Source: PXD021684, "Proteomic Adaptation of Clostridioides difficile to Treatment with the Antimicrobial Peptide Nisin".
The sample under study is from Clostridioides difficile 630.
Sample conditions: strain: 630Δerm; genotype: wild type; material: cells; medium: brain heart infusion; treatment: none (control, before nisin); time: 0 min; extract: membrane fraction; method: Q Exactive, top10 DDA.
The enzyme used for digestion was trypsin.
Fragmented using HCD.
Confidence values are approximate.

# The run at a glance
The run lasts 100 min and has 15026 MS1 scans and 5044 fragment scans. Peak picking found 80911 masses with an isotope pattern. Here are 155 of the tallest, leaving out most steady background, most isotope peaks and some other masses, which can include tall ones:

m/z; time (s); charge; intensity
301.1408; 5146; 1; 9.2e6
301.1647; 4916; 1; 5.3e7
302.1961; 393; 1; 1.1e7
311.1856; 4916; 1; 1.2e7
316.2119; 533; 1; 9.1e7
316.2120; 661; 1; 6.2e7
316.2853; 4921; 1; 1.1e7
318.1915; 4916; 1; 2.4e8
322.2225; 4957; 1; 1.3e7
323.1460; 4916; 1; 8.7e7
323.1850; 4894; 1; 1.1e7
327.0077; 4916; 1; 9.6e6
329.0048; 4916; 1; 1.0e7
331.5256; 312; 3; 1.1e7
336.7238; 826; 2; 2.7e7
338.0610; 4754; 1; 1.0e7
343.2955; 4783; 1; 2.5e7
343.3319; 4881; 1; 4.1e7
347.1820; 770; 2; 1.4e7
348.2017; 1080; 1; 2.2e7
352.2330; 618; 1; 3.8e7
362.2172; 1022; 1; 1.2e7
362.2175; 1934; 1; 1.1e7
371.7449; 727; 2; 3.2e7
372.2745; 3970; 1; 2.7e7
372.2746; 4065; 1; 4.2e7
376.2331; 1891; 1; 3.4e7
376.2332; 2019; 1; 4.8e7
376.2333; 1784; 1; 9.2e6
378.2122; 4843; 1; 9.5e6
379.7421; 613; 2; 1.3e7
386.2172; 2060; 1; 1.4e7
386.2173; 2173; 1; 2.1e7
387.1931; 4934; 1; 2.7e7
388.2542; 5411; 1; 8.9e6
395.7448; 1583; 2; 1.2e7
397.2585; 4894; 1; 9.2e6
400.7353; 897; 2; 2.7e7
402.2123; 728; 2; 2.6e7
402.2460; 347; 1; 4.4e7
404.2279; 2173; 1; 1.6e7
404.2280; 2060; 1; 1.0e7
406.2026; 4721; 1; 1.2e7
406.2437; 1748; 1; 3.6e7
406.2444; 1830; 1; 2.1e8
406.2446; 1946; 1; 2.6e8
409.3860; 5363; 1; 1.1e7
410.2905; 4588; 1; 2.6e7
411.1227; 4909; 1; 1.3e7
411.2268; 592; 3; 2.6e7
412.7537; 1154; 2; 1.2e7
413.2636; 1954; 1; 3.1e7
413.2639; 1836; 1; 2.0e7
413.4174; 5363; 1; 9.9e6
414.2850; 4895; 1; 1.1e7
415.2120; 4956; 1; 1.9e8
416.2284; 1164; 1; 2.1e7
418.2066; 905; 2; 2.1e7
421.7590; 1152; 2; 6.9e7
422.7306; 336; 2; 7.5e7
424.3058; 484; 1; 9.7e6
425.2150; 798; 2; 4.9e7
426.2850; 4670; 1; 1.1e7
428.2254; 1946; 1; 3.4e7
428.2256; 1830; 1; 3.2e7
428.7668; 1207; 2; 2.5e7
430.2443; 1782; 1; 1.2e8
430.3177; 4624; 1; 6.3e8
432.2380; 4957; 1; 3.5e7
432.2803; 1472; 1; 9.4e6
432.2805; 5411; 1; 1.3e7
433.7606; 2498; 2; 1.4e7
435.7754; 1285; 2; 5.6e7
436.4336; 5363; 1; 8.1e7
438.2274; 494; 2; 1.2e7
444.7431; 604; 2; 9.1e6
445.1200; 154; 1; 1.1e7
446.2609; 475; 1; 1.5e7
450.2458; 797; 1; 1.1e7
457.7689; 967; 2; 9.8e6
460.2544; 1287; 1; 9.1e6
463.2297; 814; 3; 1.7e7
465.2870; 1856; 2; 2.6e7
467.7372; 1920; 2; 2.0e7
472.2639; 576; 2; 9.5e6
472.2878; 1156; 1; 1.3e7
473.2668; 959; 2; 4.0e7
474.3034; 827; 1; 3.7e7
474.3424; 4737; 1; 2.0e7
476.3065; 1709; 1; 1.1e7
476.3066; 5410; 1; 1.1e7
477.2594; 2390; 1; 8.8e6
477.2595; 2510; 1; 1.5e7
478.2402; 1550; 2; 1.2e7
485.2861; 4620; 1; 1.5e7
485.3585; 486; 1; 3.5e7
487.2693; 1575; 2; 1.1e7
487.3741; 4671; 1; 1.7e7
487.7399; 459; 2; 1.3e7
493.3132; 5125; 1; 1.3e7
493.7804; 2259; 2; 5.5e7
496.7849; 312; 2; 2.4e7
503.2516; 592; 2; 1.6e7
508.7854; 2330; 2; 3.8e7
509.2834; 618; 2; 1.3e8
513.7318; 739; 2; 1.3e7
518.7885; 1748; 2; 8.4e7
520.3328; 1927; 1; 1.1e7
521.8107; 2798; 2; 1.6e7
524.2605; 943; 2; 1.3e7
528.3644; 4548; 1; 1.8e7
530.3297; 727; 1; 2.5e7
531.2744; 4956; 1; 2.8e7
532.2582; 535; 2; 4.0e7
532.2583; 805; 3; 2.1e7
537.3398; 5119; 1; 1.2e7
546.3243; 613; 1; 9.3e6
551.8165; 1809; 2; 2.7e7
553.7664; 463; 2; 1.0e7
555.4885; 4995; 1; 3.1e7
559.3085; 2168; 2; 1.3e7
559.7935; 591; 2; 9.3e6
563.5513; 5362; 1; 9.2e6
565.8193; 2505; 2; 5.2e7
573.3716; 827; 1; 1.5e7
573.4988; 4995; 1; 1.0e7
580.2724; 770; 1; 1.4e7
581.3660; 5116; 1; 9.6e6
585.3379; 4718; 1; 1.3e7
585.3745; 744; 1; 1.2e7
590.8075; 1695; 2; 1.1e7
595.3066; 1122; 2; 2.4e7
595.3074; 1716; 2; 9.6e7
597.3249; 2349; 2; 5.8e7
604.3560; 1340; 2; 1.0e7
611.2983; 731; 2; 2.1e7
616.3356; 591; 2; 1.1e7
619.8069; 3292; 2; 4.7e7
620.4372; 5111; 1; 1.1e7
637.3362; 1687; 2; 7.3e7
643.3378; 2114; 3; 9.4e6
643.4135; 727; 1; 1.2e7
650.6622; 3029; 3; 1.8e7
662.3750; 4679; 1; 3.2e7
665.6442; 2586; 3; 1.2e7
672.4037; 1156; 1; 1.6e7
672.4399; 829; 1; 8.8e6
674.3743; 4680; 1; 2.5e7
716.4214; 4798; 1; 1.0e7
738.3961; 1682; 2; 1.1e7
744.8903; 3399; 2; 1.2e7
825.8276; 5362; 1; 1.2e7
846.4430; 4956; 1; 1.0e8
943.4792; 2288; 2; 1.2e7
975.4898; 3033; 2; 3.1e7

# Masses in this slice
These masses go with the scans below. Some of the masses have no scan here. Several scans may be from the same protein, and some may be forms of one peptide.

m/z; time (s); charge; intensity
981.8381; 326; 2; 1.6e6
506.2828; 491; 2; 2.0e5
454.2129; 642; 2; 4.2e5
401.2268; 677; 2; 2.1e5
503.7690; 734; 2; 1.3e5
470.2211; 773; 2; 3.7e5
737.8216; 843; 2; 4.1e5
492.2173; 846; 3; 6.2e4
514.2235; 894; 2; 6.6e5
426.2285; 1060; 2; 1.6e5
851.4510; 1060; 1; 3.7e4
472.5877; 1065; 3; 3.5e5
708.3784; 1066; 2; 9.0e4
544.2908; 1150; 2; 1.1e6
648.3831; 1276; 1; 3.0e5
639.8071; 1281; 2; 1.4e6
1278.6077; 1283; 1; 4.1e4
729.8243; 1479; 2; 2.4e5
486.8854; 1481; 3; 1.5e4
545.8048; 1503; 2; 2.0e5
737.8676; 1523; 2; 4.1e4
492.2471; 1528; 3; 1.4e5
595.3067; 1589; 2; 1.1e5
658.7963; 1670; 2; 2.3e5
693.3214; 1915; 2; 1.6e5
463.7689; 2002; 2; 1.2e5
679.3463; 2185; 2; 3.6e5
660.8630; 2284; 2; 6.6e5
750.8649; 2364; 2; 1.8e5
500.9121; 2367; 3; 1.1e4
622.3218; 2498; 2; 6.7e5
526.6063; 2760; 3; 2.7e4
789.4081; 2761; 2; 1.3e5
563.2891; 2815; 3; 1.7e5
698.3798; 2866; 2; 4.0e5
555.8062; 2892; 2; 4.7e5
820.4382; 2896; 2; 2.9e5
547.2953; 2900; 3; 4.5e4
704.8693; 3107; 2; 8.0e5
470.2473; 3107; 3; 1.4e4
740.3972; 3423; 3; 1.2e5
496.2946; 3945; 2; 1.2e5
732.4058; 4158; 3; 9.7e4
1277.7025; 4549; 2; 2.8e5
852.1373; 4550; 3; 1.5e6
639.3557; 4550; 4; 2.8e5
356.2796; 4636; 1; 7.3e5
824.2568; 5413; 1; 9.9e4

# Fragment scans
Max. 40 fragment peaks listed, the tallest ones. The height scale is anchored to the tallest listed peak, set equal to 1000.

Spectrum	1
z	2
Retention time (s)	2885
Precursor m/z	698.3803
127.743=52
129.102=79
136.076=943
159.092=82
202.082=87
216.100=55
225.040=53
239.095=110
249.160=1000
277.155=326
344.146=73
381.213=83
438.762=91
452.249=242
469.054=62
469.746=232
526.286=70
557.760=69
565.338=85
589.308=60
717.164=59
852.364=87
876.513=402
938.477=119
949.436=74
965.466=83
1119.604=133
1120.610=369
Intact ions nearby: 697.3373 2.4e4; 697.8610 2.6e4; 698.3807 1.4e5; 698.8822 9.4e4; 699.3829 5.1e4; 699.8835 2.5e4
Putative peptide: YIENPTLIASFK
How sure: very likely, 90%
Other possibilities: nothing close
Protein: ABC-type transport system, iron-family permease (CD630_35260, Q181C5)
Fragment ions: 129.102 -> y1-18 | 136.076 -> immonium Y | 249.160 -> a2 | 277.155 -> b2 | 381.213 -> y3 | 438.762 -> y8^2 | 452.249 -> y4 | 565.338 -> y5 | 876.513 -> y8 | 1119.604 -> y10

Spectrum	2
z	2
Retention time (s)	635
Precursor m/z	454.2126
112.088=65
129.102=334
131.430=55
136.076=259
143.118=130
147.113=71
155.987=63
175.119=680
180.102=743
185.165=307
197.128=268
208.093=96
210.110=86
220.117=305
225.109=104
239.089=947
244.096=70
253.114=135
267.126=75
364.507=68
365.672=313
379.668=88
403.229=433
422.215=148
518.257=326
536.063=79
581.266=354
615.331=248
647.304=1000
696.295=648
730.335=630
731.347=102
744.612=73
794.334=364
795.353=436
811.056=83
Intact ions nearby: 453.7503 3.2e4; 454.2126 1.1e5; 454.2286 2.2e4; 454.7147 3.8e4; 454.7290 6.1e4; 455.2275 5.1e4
Putative peptide: IM[+15.9949]EDLDR
How sure: near certain, 99%
Other possibilities: nothing close
Protein: Membrane protein (CD630_18010, Q187B2)
Fragment ions: 112.088 -> immonium R-17 | 175.119 -> y1 | 197.128 -> b2-64 | 403.229 -> y3 | 422.215 -> parent-64^2 | 518.257 -> y4 | 647.304 -> y5 | 730.335 -> y6-64 | 794.334 -> y6

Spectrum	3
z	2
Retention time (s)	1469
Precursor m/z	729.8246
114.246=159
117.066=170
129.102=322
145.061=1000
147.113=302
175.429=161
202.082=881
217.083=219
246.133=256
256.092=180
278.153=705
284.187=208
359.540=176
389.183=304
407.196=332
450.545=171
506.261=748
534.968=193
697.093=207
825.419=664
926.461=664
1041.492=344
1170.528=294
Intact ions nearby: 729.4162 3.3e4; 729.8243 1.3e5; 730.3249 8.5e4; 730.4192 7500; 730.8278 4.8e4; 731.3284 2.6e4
Putative peptide: SGGSEDTGYVVEMK
How sure: near certain, 99%
Other possibilities: nothing close
Protein: Precursor of the S-layer proteins (slpA, Q183M8)
Fragment ions: 117.066 -> a2 | 129.102 -> y1-18 | 145.061 -> b2 | 147.113 -> y1 | 202.082 -> b3 | 217.083 -> internal SE | 278.153 -> y2 | 389.183 -> y3-18 | 407.196 -> y3 | 506.261 -> y4 | 825.419 -> y7 | 926.461 -> y8 | 1041.492 -> y9 | 1170.528 -> y10

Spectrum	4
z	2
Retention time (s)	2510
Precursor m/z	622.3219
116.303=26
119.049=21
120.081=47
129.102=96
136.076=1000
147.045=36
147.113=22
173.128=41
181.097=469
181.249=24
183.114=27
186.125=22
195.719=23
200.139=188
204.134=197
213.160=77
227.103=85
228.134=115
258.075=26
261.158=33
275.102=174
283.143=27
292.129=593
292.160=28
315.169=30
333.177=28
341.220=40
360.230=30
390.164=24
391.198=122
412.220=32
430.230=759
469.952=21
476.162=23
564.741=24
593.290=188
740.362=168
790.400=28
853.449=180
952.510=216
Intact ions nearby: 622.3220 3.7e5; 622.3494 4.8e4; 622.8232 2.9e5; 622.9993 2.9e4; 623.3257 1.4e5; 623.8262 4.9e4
Putative peptide: YQVIFYPEGK
How sure: near certain, 99%
Other possibilities: nothing close
Protein: Precursor of the S-layer proteins (slpA, Q183M8)
Fragment ions: 120.081 -> immonium F | 129.102 -> y1-18 | 136.076 -> immonium Y | 147.113 -> y1 | 186.125 -> y2-18 | 200.139 -> internal QV-28 | 204.134 -> y2 | 213.160 -> internal VI | 227.103 -> internal PE | 228.134 -> internal QV | 261.158 -> internal IF | 275.102 -> b2-17 | 292.129 -> b2 | 315.169 -> y3-18 | 333.177 -> y3 | 341.220 -> internal QVI | 360.230 -> internal VIF | 390.164 -> internal YPE | 391.198 -> b3 | 412.220 -> y4-18 | 430.230 -> y4 | 593.290 -> y5 | 740.362 -> y6 | 853.449 -> y7 | 952.510 -> y8

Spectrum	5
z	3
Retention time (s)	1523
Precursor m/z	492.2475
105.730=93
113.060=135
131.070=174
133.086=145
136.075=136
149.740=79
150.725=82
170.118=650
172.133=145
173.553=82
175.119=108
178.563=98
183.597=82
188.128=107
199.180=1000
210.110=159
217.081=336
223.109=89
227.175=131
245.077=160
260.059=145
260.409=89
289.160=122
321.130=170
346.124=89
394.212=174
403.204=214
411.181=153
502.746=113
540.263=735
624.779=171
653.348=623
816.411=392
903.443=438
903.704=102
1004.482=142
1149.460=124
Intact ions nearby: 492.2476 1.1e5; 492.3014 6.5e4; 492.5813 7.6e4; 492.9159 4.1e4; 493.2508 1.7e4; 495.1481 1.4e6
Putative peptide: LLDETSYIHNNR
How sure: near certain, 99%
Other possibilities: nothing close
Protein: Signal peptidase I (sip2, Q188Z9)
Fragment ions: 136.075 -> immonium Y | 175.119 -> y1 | 199.180 -> a2 | 217.081 -> internal DE-28 | 227.175 -> b2 | 245.077 -> internal DE | 289.160 -> y2 | 346.124 -> internal DET | 403.204 -> y3 | 502.746 -> y8^2 | 540.263 -> y4 | 624.779 -> y10^2 | 653.348 -> y5 | 816.411 -> y6 | 903.443 -> y7 | 1004.482 -> y8

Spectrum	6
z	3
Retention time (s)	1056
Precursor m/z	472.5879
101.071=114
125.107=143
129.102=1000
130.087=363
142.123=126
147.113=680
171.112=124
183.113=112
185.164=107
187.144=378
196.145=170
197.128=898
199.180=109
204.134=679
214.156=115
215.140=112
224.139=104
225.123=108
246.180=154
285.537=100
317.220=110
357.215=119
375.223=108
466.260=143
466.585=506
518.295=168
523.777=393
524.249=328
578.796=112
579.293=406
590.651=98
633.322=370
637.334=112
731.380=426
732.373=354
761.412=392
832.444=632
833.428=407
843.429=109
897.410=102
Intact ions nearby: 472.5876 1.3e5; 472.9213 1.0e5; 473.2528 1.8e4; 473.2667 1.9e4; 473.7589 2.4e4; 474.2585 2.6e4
Putative peptide: QLQDGLKDNSIGK
How sure: near certain, 99%
Other possibilities: nothing close
Protein: Precursor of the S-layer proteins (slpA, Q183M8)
Fragment ions: 101.071 -> a1 | 129.102 -> y1-18 | 130.087 -> y1-17 | 147.113 -> y1 | 171.112 -> internal GL | 204.134 -> y2 | 214.156 -> a2 | 224.139 -> b2-18 | 225.123 -> b2-17 | 317.220 -> y3 | 357.215 -> internal LKD | 466.260 -> y9^2 | 466.585 -> parent-18^3 | 518.295 -> y5 | 523.777 -> y10^2 | 524.249 -> b5-18 | 578.796 -> y11-18^2 | 579.293 -> y11-17^2 | 633.322 -> y6 | 637.334 -> b6-18 | 761.412 -> y7

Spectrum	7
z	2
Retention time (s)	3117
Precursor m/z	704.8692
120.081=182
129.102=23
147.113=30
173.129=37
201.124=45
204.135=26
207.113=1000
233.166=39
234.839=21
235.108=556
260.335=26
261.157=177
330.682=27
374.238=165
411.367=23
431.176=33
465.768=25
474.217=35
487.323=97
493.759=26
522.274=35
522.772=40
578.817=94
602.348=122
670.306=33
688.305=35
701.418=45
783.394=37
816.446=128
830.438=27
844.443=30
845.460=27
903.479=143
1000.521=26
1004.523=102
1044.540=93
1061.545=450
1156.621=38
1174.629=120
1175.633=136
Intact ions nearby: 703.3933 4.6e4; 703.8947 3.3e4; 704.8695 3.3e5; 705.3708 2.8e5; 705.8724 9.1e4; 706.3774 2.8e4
Putative peptide: SFLGTSDVDIIGGK
How sure: near certain, 99%
Other possibilities: nothing close
Protein: Precursor of the S-layer proteins (slpA, Q183M8)
Fragment ions: 120.081 -> immonium F | 129.102 -> y1-18 | 147.113 -> y1 | 204.135 -> y2 | 207.113 -> a2 | 235.108 -> b2 | 261.157 -> y3 | 374.238 -> y4 | 487.323 -> y5 | 493.759 -> y10-18^2 | 522.274 -> y11-18^2 | 522.772 -> y11-18^2 13C | 578.817 -> y12-18^2 | 602.348 -> y6 | 701.418 -> y7 | 816.446 -> y8 | 903.479 -> y9 | 1004.523 -> y10 | 1061.545 -> y11 | 1156.621 -> y12-18 | 1174.629 -> y12 | 1175.633 -> y12 13C

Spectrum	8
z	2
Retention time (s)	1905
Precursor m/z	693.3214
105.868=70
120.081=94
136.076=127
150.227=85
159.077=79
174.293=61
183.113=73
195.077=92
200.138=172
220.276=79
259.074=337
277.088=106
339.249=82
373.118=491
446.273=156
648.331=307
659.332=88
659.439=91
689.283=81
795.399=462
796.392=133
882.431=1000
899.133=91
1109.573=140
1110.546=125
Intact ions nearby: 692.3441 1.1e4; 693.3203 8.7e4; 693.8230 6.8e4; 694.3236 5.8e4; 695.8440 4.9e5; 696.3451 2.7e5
Putative peptide: EM[+15.9949]NISFSDSAIR
How sure: very likely, 90%
Other possibilities: nothing close
Protein: Sodium:phosphate symporter (CD630_17290, Q186T5)
Fragment ions: 120.081 -> immonium F | 159.077 -> internal SA | 259.074 -> b2-18 | 277.088 -> b2 | 373.118 -> b3-18 | 446.273 -> y4 | 648.331 -> y6 | 795.399 -> y7 | 882.431 -> y8 | 1109.573 -> y10

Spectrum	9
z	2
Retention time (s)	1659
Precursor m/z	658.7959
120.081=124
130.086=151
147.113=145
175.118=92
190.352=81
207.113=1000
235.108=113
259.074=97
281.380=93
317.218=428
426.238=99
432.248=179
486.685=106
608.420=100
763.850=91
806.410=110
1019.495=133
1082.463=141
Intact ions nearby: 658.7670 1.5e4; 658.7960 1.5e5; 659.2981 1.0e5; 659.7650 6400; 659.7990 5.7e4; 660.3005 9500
Putative peptide: SFM[+15.9949]ENM[+15.9949]IDGLK
How sure: very likely, 85%
Other possibilities: other (long shot, 15%)
Protein: ABC-type transport system, multidrug-family permease (CD630_23670, Q185N7)
Fragment ions: 120.081 -> immonium F | 130.086 -> y1-17 | 147.113 -> y1 | 207.113 -> a2 | 235.108 -> b2 | 317.218 -> y3 | 432.248 -> y4 | 806.410 -> y7

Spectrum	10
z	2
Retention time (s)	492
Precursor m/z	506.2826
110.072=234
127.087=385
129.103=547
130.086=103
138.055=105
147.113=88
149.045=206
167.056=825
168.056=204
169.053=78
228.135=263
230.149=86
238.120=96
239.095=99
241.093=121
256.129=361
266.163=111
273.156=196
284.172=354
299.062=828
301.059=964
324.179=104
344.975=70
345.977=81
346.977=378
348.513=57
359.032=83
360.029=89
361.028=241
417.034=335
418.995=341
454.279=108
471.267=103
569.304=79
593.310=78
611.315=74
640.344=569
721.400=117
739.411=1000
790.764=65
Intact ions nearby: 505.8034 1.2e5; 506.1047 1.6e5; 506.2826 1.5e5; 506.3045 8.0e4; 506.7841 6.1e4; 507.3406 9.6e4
Putative peptide: none found

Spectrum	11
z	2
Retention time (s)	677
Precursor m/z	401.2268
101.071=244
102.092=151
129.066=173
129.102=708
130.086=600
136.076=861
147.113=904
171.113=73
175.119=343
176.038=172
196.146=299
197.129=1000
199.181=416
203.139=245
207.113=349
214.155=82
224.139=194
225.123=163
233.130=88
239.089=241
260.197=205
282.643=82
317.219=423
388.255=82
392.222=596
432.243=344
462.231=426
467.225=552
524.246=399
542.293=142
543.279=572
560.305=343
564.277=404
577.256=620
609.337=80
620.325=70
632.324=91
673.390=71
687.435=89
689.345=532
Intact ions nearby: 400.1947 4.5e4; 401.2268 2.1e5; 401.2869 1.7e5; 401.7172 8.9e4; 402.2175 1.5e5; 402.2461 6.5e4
Putative peptide: QLQDGLK
How sure: very likely, 90%
Other possibilities: QIQDGIK (long shot, 10%)
I/L variants: identical fragment masses.
Protein: Precursor of the S-layer proteins (slpA, Q183M8)
Fragment ions under the best match: 101.071 -> a1 | 129.102 -> y1-18 | 130.086 -> y1-17 | 147.113 -> y1 | 171.113 -> internal GL | 214.155 -> a2 | 224.139 -> b2-18 | 225.123 -> b2-17 | 260.197 -> y2 | 317.219 -> y3 | 392.222 -> parent-18^2 | 432.243 -> y4 | 467.225 -> b4-18 | 524.246 -> b5-18 | 542.293 -> y5-18 | 543.279 -> y5-17 | 560.305 -> y5 | 673.390 -> y6

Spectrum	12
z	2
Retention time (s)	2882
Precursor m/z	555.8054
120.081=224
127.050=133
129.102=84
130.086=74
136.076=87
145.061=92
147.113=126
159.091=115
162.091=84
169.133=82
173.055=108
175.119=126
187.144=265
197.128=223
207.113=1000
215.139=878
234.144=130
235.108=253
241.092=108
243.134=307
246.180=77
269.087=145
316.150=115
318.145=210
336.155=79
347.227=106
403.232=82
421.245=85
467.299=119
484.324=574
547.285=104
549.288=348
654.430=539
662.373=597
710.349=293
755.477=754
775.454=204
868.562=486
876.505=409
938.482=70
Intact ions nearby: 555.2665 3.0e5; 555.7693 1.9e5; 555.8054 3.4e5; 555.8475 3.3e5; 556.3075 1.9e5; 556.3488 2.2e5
Putative peptide: SFTIISDLSK
How sure: near certain, 99%
Other possibilities: nothing close
Protein: Membrane protein (CD630_18010, Q187B2)
Fragment ions: 120.081 -> immonium F | 129.102 -> y1-18 | 130.086 -> y1-17 | 147.113 -> y1 | 207.113 -> a2 | 234.144 -> y2 | 235.108 -> b2 | 316.150 -> internal ISD | 318.145 -> b3-18 | 336.155 -> b3 | 347.227 -> y3 | 549.288 -> y5 | 662.373 -> y6 | 775.454 -> y7 | 876.505 -> y8
Probable co-eluting peptide: EIITGIPVIR (2+, m/z 555.85): 175.119 -> y1 | 243.134 -> b2 | 484.324 -> y4 | 654.430 -> y6 | 755.477 -> y7 | 868.562 -> y8

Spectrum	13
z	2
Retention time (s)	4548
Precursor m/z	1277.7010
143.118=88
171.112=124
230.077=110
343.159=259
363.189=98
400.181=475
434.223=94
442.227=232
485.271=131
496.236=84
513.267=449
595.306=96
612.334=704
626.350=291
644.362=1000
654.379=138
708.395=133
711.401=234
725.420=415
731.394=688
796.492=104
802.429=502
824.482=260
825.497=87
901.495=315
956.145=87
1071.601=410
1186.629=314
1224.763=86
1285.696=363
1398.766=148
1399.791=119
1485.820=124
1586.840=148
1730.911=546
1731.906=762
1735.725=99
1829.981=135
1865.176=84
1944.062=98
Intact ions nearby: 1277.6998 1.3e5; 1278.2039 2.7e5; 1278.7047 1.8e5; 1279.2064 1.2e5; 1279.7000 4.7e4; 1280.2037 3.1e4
Putative peptide: AVNDIVLVGSTSIVDGLVASPLASEK
How sure: near certain, 99%
Other possibilities: nothing close
Protein: Precursor of the S-layer proteins (slpA, Q183M8)
Fragment ions: 143.118 -> a2 | 171.112 -> b2 | 230.077 -> internal ND | 343.159 -> internal NDI | 363.189 -> y3 | 400.181 -> b4 | 434.223 -> y4 | 442.227 -> internal VNDI | 485.271 -> a5 | 496.236 -> b5-17 | 513.267 -> b5 | 595.306 -> b6-17 | 612.334 -> b6 | 626.350 -> y6-18 | 644.362 -> y6 | 708.395 -> b7-17 | 725.420 -> b7 | 731.394 -> y7 | 796.492 -> a8 | 802.429 -> y8 | 824.482 -> b8 | 901.495 -> y9 | 1071.601 -> y11 | 1186.629 -> y12 | 1285.696 -> y13 | 1398.766 -> y14 | 1485.820 -> y15 | 1586.840 -> y16 | 1730.911 -> y18 | 1731.906 -> y18 13C | 1829.981 -> y19

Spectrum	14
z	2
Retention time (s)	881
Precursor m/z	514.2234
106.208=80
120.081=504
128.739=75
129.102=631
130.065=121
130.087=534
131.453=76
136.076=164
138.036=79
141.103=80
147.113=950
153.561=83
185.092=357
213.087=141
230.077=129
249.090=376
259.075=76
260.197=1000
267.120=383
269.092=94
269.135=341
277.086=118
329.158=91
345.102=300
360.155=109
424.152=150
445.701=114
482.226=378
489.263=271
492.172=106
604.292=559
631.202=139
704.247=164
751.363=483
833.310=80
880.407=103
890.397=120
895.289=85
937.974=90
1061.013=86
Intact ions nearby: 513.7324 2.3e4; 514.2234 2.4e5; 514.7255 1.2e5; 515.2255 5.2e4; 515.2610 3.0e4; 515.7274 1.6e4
Putative peptide: unassigned

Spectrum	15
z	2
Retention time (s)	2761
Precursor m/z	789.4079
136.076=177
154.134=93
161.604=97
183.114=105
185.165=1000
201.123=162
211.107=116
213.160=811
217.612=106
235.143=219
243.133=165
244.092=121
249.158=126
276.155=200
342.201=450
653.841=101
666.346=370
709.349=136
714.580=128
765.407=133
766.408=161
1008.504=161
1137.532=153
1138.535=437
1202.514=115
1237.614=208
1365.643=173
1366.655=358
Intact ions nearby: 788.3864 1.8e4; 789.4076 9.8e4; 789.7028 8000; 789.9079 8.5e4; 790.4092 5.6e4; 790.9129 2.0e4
Putative peptide: VLEVENEVNYLEK
How sure: near certain, 99%
Other possibilities: nothing close
Protein: Sodium:phosphate symporter (CD630_17290, Q186T5)
Fragment ions: 136.076 -> immonium Y | 185.165 -> a2 | 213.160 -> b2 | 243.133 -> internal LE | 244.092 -> internal EN | 276.155 -> y2 | 342.201 -> b3 | 666.346 -> y5 | 765.407 -> y6 | 1008.504 -> y8 | 1137.532 -> y9 | 1365.643 -> y11

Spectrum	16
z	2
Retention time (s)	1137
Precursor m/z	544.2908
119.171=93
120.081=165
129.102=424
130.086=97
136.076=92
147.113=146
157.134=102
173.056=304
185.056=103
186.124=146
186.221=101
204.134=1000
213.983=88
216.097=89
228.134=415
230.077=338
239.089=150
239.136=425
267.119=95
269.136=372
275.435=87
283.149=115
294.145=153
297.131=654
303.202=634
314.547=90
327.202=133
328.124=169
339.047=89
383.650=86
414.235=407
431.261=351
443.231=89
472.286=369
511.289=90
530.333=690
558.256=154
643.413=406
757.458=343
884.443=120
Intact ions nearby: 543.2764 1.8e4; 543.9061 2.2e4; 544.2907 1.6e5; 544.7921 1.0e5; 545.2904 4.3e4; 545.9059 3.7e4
Putative peptide: DGGTNLVQVGK
How sure: near certain, 99%
Other possibilities: nothing close
Protein: Precursor of the S-layer proteins (slpA, Q183M8)
Fragment ions: 129.102 -> y1-18 | 130.086 -> y1-17 | 147.113 -> y1 | 173.056 -> b2 | 186.124 -> y2-18 | 204.134 -> y2 | 216.097 -> internal TN | 228.134 -> internal NL | 230.077 -> b3 | 303.202 -> y3 | 327.202 -> internal NLV | 414.235 -> y4-17 | 431.261 -> y4 | 530.333 -> y5 | 558.256 -> b6 | 643.413 -> y6 | 757.458 -> y7 | 884.443 -> b9

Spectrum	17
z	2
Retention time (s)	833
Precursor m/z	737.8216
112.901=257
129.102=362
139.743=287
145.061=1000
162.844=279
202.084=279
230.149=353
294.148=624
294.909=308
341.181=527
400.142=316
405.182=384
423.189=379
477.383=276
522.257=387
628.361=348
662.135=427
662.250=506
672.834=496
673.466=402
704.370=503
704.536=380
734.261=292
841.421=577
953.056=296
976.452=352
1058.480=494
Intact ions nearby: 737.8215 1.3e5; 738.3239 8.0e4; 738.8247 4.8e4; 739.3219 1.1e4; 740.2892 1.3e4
Compared with scan 3, the neutral mass is about 15.99 Da heavier. The peaks in common include that scan's b2 and b3. Moved by the same mass: scan 3's y2 to 294.148, y3 to 423.189, y4 to 522.257, y7 to 841.421.
Putative peptide: SGGSEDTGYVVEM[+15.9949]K
How sure: very likely, 90%
Other possibilities: nothing close
Protein: Precursor of the S-layer proteins (slpA, Q183M8)
Fragment ions: 129.102 -> y1-18 | 145.061 -> b2 | 202.084 -> b3 | 230.149 -> y2-64 | 294.148 -> y2 | 400.142 -> b5-18 | 405.182 -> y3-18 | 423.189 -> y3 | 522.257 -> y4 | 841.421 -> y7

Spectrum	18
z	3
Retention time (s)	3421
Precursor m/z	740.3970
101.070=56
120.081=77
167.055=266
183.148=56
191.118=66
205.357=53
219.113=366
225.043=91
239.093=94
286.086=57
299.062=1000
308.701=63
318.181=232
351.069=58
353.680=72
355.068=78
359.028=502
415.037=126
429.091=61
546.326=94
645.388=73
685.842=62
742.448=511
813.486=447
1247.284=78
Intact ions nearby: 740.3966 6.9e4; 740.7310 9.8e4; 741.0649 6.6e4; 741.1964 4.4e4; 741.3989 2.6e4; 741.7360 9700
Putative peptide: AFVVGGTGLADAM[+15.9949]SIAPVASQLK
How sure: very likely, 90%
Other possibilities: nothing close
Protein: Precursor of the S-layer proteins (slpA, Q183M8)
Fragment ions: 101.070 -> immonium Q | 120.081 -> immonium F | 191.118 -> a2 | 219.113 -> b2 | 318.181 -> b3 | 546.326 -> y5 | 645.388 -> y6 | 742.448 -> y7 | 813.486 -> y8

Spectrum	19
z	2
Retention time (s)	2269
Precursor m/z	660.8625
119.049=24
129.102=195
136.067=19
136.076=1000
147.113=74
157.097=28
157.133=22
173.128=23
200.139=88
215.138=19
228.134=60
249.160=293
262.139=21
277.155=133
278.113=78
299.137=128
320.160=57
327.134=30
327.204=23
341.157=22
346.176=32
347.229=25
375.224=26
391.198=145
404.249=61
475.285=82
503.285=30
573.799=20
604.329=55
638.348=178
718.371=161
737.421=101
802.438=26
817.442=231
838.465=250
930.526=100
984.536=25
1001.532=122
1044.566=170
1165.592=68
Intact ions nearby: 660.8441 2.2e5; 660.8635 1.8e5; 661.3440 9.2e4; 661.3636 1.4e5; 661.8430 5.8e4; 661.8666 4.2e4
Putative peptide: LYNLVNTQLDK
How sure: near certain, 99%
Other possibilities: nothing close
Protein: Precursor of the S-layer proteins (slpA, Q183M8)
Fragment ions: 129.102 -> y1-18 | 136.076 -> immonium Y | 147.113 -> y1 | 200.139 -> internal NL-28 | 228.134 -> internal NL | 249.160 -> a2 | 262.139 -> y2 | 277.155 -> b2 | 278.113 -> internal YN | 327.204 -> internal NLV | 375.224 -> y3 | 391.198 -> b3 | 503.285 -> y4 | 604.329 -> y5 | 718.371 -> y6 | 817.442 -> y7 | 930.526 -> y8 | 1044.566 -> y9
Probable co-eluting peptide: GVYYTVYAGSLK (2+, m/z 660.84): 157.097 -> b2 | 320.160 -> b3 | 347.229 -> y3 | 404.249 -> y4 | 475.285 -> y5 | 638.348 -> y6 | 737.421 -> y7 | 838.465 -> y8 | 1001.532 -> y9

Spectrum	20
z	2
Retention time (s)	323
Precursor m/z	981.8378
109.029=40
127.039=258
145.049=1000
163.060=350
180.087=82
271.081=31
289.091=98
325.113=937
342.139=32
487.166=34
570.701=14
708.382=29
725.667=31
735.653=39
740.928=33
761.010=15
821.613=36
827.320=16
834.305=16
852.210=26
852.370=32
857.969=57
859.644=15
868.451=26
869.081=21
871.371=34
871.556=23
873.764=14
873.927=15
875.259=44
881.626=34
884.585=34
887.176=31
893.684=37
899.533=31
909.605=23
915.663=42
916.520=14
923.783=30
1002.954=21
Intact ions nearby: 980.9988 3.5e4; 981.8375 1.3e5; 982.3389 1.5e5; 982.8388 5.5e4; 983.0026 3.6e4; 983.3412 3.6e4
Putative peptide: not identified

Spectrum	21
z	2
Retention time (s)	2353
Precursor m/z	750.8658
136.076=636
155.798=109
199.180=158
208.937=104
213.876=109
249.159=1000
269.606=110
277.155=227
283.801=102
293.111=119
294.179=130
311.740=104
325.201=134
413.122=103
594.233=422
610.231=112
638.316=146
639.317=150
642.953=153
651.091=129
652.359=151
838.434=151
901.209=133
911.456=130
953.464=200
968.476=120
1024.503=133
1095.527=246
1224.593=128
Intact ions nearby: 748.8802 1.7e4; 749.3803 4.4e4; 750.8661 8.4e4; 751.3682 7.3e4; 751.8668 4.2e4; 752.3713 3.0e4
Putative peptide: LYEAADSLGASEFK
How sure: near certain, 99%
Other possibilities: nothing close
Protein: ABC-type transport system, iron-family permease (CD630_35260, Q181C5)
Fragment ions: 136.076 -> immonium Y | 249.159 -> a2 | 277.155 -> b2 | 294.179 -> y2 | 638.316 -> y6 | 838.434 -> y8 | 953.464 -> y9 | 1024.503 -> y10 | 1095.527 -> y11 | 1224.593 -> y12

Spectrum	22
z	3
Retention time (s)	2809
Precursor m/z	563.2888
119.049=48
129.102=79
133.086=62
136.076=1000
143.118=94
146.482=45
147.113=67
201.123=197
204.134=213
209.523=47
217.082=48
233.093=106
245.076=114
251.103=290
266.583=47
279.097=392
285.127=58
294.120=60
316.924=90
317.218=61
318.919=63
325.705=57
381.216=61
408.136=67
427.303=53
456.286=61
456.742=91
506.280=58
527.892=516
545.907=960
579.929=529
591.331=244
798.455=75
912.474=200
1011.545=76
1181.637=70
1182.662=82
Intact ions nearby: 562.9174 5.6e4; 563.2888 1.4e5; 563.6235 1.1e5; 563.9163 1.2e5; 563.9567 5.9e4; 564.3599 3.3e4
Putative peptide: YDEVGLVDEHTILGK
How sure: near certain, 99%
Other possibilities: nothing close
Protein: Signal peptidase I (sip2, Q188Z9)
Fragment ions: 129.102 -> y1-18 | 136.076 -> immonium Y | 147.113 -> y1 | 204.134 -> y2 | 217.082 -> internal DE-28 | 245.076 -> internal DE | 251.103 -> a2 | 279.097 -> b2 | 317.218 -> y3 | 325.705 -> y6-18^2 | 408.136 -> b3 | 456.742 -> y8^2 | 506.280 -> y9^2 | 591.331 -> y11^2 | 912.474 -> y8 | 1011.545 -> y9 | 1181.637 -> y11

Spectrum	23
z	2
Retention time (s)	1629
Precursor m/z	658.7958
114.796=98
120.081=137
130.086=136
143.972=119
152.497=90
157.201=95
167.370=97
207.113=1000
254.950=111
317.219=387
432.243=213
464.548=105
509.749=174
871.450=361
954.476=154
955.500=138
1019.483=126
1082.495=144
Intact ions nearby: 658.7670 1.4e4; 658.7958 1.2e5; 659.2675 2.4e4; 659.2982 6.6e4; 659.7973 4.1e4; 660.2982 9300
Putative peptide: SFM[+15.9949]ENM[+15.9949]IDGLK
How sure: toss-up, 55%
Other possibilities: other (toss-up, 45%)
Protein: ABC-type transport system, multidrug-family permease (CD630_23670, Q185N7), if the peptide is right
Fragment ions: 120.081 -> immonium F | 130.086 -> y1-17 | 207.113 -> a2 | 317.219 -> y3 | 432.243 -> y4 | 871.450 -> y8-64 | 1082.495 -> y9

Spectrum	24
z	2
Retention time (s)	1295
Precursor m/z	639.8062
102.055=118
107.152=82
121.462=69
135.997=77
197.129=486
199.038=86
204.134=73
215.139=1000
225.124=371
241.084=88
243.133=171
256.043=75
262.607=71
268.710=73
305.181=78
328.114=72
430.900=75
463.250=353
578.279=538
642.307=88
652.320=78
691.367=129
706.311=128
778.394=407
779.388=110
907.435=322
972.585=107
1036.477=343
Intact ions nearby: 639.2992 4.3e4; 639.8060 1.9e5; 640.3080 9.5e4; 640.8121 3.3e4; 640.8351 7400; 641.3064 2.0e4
Putative peptide: EIEESIDSATGK
How sure: near certain, 99%
Other possibilities: nothing close
Protein: Precursor of the S-layer proteins (slpA, Q183M8)
Fragment ions: 102.055 -> a1 | 204.134 -> y2 | 215.139 -> a2 | 225.124 -> b2-18 | 243.133 -> b2 | 305.181 -> y3 | 463.250 -> y5 | 578.279 -> y6 | 691.367 -> y7 | 778.394 -> y8 | 907.435 -> y9 | 1036.477 -> y10

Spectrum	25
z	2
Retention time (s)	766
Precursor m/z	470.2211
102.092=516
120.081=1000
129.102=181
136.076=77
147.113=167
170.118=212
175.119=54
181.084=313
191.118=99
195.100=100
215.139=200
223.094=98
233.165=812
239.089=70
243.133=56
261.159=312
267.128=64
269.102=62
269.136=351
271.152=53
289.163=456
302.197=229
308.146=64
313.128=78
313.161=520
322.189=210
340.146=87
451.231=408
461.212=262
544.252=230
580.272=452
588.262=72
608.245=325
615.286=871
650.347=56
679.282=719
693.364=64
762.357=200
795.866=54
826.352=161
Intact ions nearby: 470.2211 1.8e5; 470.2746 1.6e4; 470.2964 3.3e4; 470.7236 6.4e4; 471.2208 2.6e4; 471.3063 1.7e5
Putative peptide: LFAM[+15.9949]GDNR
How sure: near certain, 98%
Other possibilities: nothing close
Protein: Signal peptidase I (sip2, Q188Z9)
Fragment ions: 120.081 -> immonium F | 175.119 -> y1 | 233.165 -> a2 | 261.159 -> b2 | 271.152 -> y2-18 | 289.163 -> y2 | 308.146 -> y6-64^2 | 340.146 -> y6^2 | 461.212 -> y4 | 544.252 -> y5-64 | 608.245 -> y5 | 615.286 -> y6-64 | 679.282 -> y6 | 762.357 -> y7-64 | 826.352 -> y7

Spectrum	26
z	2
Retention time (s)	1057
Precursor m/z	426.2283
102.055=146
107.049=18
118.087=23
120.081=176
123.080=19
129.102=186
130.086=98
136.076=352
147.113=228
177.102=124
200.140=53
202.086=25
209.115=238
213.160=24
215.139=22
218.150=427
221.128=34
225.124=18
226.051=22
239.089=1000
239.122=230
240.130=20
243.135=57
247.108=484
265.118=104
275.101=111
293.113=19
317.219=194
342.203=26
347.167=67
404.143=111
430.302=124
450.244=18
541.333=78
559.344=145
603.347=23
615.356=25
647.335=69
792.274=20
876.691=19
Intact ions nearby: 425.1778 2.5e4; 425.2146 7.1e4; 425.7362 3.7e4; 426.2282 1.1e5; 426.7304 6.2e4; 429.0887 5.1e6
Putative peptide: EYELVAK
How sure: very likely, 95%
Other possibilities: nothing close
Protein: ABC-type transport system, iron-family permease (CD630_35260, Q181C5)
Fragment ions: 102.055 -> a1 | 129.102 -> y1-18 | 130.086 -> y1-17 | 136.076 -> immonium Y | 147.113 -> y1 | 200.140 -> y2-18 | 213.160 -> internal LV | 215.139 -> internal EL-28 | 218.150 -> y2 | 225.124 -> internal EL-18 | 243.135 -> internal EL | 265.118 -> a2 | 275.101 -> b2-18 | 293.113 -> b2 | 317.219 -> y3 | 342.203 -> internal ELV | 404.143 -> b3-18 | 430.302 -> y4 | 541.333 -> y5-18 | 559.344 -> y5

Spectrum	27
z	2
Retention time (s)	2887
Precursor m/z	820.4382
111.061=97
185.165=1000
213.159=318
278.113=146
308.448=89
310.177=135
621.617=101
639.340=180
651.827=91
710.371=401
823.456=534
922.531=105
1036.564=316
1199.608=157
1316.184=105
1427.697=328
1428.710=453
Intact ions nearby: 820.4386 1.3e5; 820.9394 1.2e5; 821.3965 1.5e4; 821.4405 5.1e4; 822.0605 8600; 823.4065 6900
Putative peptide: IVGGNYNVLATDIYK
How sure: near certain, 99%
Other possibilities: nothing close
Protein: ABC-type transport system, iron-family permease (CD630_35260, Q181C5)
Fragment ions: 185.165 -> a2 | 213.159 -> b2 | 278.113 -> internal NY | 310.177 -> y2 | 639.340 -> y5 | 710.371 -> y6 | 823.456 -> y7 | 922.531 -> y8 | 1036.564 -> y9 | 1199.608 -> y10 | 1427.697 -> y13 | 1428.710 -> y13 13C

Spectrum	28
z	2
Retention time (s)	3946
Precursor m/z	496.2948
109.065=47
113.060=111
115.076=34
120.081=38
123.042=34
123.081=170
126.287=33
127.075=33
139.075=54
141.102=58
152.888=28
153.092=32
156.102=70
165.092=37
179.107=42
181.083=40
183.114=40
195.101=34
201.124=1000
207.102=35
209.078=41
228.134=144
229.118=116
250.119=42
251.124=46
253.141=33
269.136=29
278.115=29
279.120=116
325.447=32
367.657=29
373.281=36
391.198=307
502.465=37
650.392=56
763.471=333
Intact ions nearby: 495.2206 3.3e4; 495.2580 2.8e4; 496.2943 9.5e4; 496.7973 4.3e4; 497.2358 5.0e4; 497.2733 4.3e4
Putative peptide: unidentified

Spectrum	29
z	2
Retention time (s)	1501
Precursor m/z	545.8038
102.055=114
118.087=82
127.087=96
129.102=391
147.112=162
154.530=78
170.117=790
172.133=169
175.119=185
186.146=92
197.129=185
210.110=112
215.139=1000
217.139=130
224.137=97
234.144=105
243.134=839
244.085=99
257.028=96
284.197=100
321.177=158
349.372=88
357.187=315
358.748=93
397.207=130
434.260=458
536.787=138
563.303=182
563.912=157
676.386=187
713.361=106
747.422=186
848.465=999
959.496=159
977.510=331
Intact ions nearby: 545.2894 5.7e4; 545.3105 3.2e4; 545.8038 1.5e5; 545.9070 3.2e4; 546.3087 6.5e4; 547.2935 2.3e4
Putative peptide: IETAIELSSK
How sure: near certain, 99%
Other possibilities: nothing close
Protein: Precursor of the S-layer proteins (slpA, Q183M8)
Fragment ions: 102.055 -> immonium E | 129.102 -> y1-18 | 147.112 -> y1 | 215.139 -> a2 | 234.144 -> y2 | 243.134 -> b2 | 321.177 -> y3 | 397.207 -> b4-18 | 434.260 -> y4 | 563.303 -> y5 | 676.386 -> y6 | 747.422 -> y7 | 848.465 -> y8 | 959.496 -> y9-18 | 977.510 -> y9

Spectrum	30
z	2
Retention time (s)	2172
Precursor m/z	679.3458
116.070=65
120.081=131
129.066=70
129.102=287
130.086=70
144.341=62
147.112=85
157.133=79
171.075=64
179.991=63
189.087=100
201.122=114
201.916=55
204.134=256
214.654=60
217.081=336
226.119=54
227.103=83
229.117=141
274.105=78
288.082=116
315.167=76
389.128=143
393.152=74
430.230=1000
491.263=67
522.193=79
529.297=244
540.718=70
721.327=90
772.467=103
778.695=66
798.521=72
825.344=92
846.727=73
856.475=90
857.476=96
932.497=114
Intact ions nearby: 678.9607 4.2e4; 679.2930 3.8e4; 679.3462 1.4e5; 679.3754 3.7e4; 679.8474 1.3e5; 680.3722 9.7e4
Putative peptide: TDGDIDIVVPEGK
How sure: near certain, 99%
Other possibilities: nothing close
Protein: Signal peptidase I (sip2, Q188Z9)
Fragment ions: 129.102 -> y1-18 | 130.086 -> y1-17 | 147.112 -> y1 | 189.087 -> a2 | 201.122 -> internal DI-28 | 204.134 -> y2 | 217.081 -> b2 | 227.103 -> internal PE | 229.117 -> internal DI | 274.105 -> b3 | 288.082 -> internal DGD | 315.167 -> y3-18 | 389.128 -> b4 | 430.230 -> y4 | 529.297 -> y5 | 856.475 -> y8 | 857.476 -> y8 13C

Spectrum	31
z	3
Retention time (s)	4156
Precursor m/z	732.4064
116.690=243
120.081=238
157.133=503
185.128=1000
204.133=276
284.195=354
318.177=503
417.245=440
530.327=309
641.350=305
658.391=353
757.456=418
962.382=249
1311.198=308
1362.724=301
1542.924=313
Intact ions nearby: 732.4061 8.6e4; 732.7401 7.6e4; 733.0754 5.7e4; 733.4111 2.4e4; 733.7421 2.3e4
Putative peptide: AIVALQNDGIESNLVQLVNGK
How sure: very likely, 90%
Other possibilities: nothing close
Protein: Precursor of the S-layer proteins (slpA, Q183M8)
Fragment ions: 157.133 -> a2 | 185.128 -> b2 | 204.133 -> y2 | 284.195 -> b3 | 318.177 -> y3 | 417.245 -> y4 | 530.327 -> y5 | 641.350 -> y6-17 | 658.391 -> y6 | 757.456 -> y7

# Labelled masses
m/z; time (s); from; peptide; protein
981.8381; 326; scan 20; unassigned; -
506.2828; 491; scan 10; unassigned; -
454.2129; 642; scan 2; IM[+15.9949]EDLDR; Membrane protein (Q187B2)
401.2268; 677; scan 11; QLQDGLK; slpA
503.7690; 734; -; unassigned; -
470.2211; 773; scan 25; LFAM[+15.9949]GDNR; sip2
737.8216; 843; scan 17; SGGSEDTGYVVEM[+15.9949]K; slpA
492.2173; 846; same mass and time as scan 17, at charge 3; SGGSEDTGYVVEM[+15.9949]K; slpA
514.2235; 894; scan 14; unassigned; -
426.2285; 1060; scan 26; EYELVAK; ABC-type transport system, iron-family permease (Q181C5)
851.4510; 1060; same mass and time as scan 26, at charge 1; EYELVAK; ABC-type transport system, iron-family permease (Q181C5)
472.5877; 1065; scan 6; QLQDGLKDNSIGK; slpA
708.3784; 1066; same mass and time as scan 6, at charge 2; QLQDGLKDNSIGK; slpA
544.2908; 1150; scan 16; DGGTNLVQVGK; slpA
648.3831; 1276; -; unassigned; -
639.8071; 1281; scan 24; EIEESIDSATGK; slpA
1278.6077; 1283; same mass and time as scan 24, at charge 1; EIEESIDSATGK; slpA
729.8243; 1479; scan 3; SGGSEDTGYVVEMK; slpA
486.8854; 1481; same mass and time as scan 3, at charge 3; SGGSEDTGYVVEMK; slpA
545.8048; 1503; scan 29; IETAIELSSK; slpA
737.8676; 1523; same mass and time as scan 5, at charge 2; LLDETSYIHNNR; sip2
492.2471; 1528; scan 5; LLDETSYIHNNR; sip2
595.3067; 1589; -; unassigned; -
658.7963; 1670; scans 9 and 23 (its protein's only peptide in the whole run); SFM[+15.9949]ENM[+15.9949]IDGLK; ABC-type transport system, multidrug-family permease (Q185N7) (rests on one peptide)
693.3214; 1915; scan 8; EM[+15.9949]NISFSDSAIR; Sodium:phosphate symporter (Q186T5)
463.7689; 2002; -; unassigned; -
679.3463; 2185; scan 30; TDGDIDIVVPEGK; sip2
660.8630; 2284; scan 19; LYNLVNTQLDK; slpA
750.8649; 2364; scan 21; LYEAADSLGASEFK; ABC-type transport system, iron-family permease (Q181C5)
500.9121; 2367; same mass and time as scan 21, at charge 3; LYEAADSLGASEFK; ABC-type transport system, iron-family permease (Q181C5)
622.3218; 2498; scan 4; YQVIFYPEGK; slpA
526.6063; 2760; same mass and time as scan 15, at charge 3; VLEVENEVNYLEK; Sodium:phosphate symporter (Q186T5)
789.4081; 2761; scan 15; VLEVENEVNYLEK; Sodium:phosphate symporter (Q186T5)
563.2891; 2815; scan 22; YDEVGLVDEHTILGK; sip2
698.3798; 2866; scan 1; YIENPTLIASFK; ABC-type transport system, iron-family permease (Q181C5)
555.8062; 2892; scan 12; SFTIISDLSK; Membrane protein (Q187B2)
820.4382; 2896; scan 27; IVGGNYNVLATDIYK; ABC-type transport system, iron-family permease (Q181C5)
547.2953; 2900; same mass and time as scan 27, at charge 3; IVGGNYNVLATDIYK; ABC-type transport system, iron-family permease (Q181C5)
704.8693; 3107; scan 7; SFLGTSDVDIIGGK; slpA
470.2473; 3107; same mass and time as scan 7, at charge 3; SFLGTSDVDIIGGK; slpA
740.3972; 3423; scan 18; AFVVGGTGLADAM[+15.9949]SIAPVASQLK; slpA
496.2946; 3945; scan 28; unassigned; -
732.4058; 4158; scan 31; AIVALQNDGIESNLVQLVNGK; slpA
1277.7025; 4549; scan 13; AVNDIVLVGSTSIVDGLVASPLASEK; slpA
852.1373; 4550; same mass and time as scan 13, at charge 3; AVNDIVLVGSTSIVDGLVASPLASEK; slpA
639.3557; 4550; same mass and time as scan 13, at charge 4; AVNDIVLVGSTSIVDGLVASPLASEK; slpA
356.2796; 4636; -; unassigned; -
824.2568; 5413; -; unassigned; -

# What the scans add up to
- Scans 1, 21, 26 and 27: 4 peptides of ABC-type transport system, iron-family permease (CD630_35260, Q181C5). These scans cover residues 59-70, 176-189, 223-237 and 451-457 of its 562 residues.
- Scans 2 and 12: 2 peptides of Membrane protein (CD630_18010, Q187B2). These scans cover residues 205-214 and 220-226 of its 287 residues.
- Scans 3, 4, 6, 7, 11, 13, 16, 17, 18, 19, 24, 29 and 31: 12 peptides of Precursor of the S-layer proteins (slpA, Q183M8). These scans cover residues 45-57, 88-98, 180-193, 309-339, 395-404, 418-443, 531-553, 576-589, 595-606 and 693-703 of its 719 residues.
- Scans 5, 22, 25 and 30: 4 peptides of Signal peptidase I (sip2, Q188Z9). These scans cover residues 109-141 and 149-163 of its 178 residues.
- Scans 8 and 15: 2 peptides of Sodium:phosphate symporter (CD630_17290, Q186T5). These scans cover residues 434-445 and 476-488 of its 539 residues.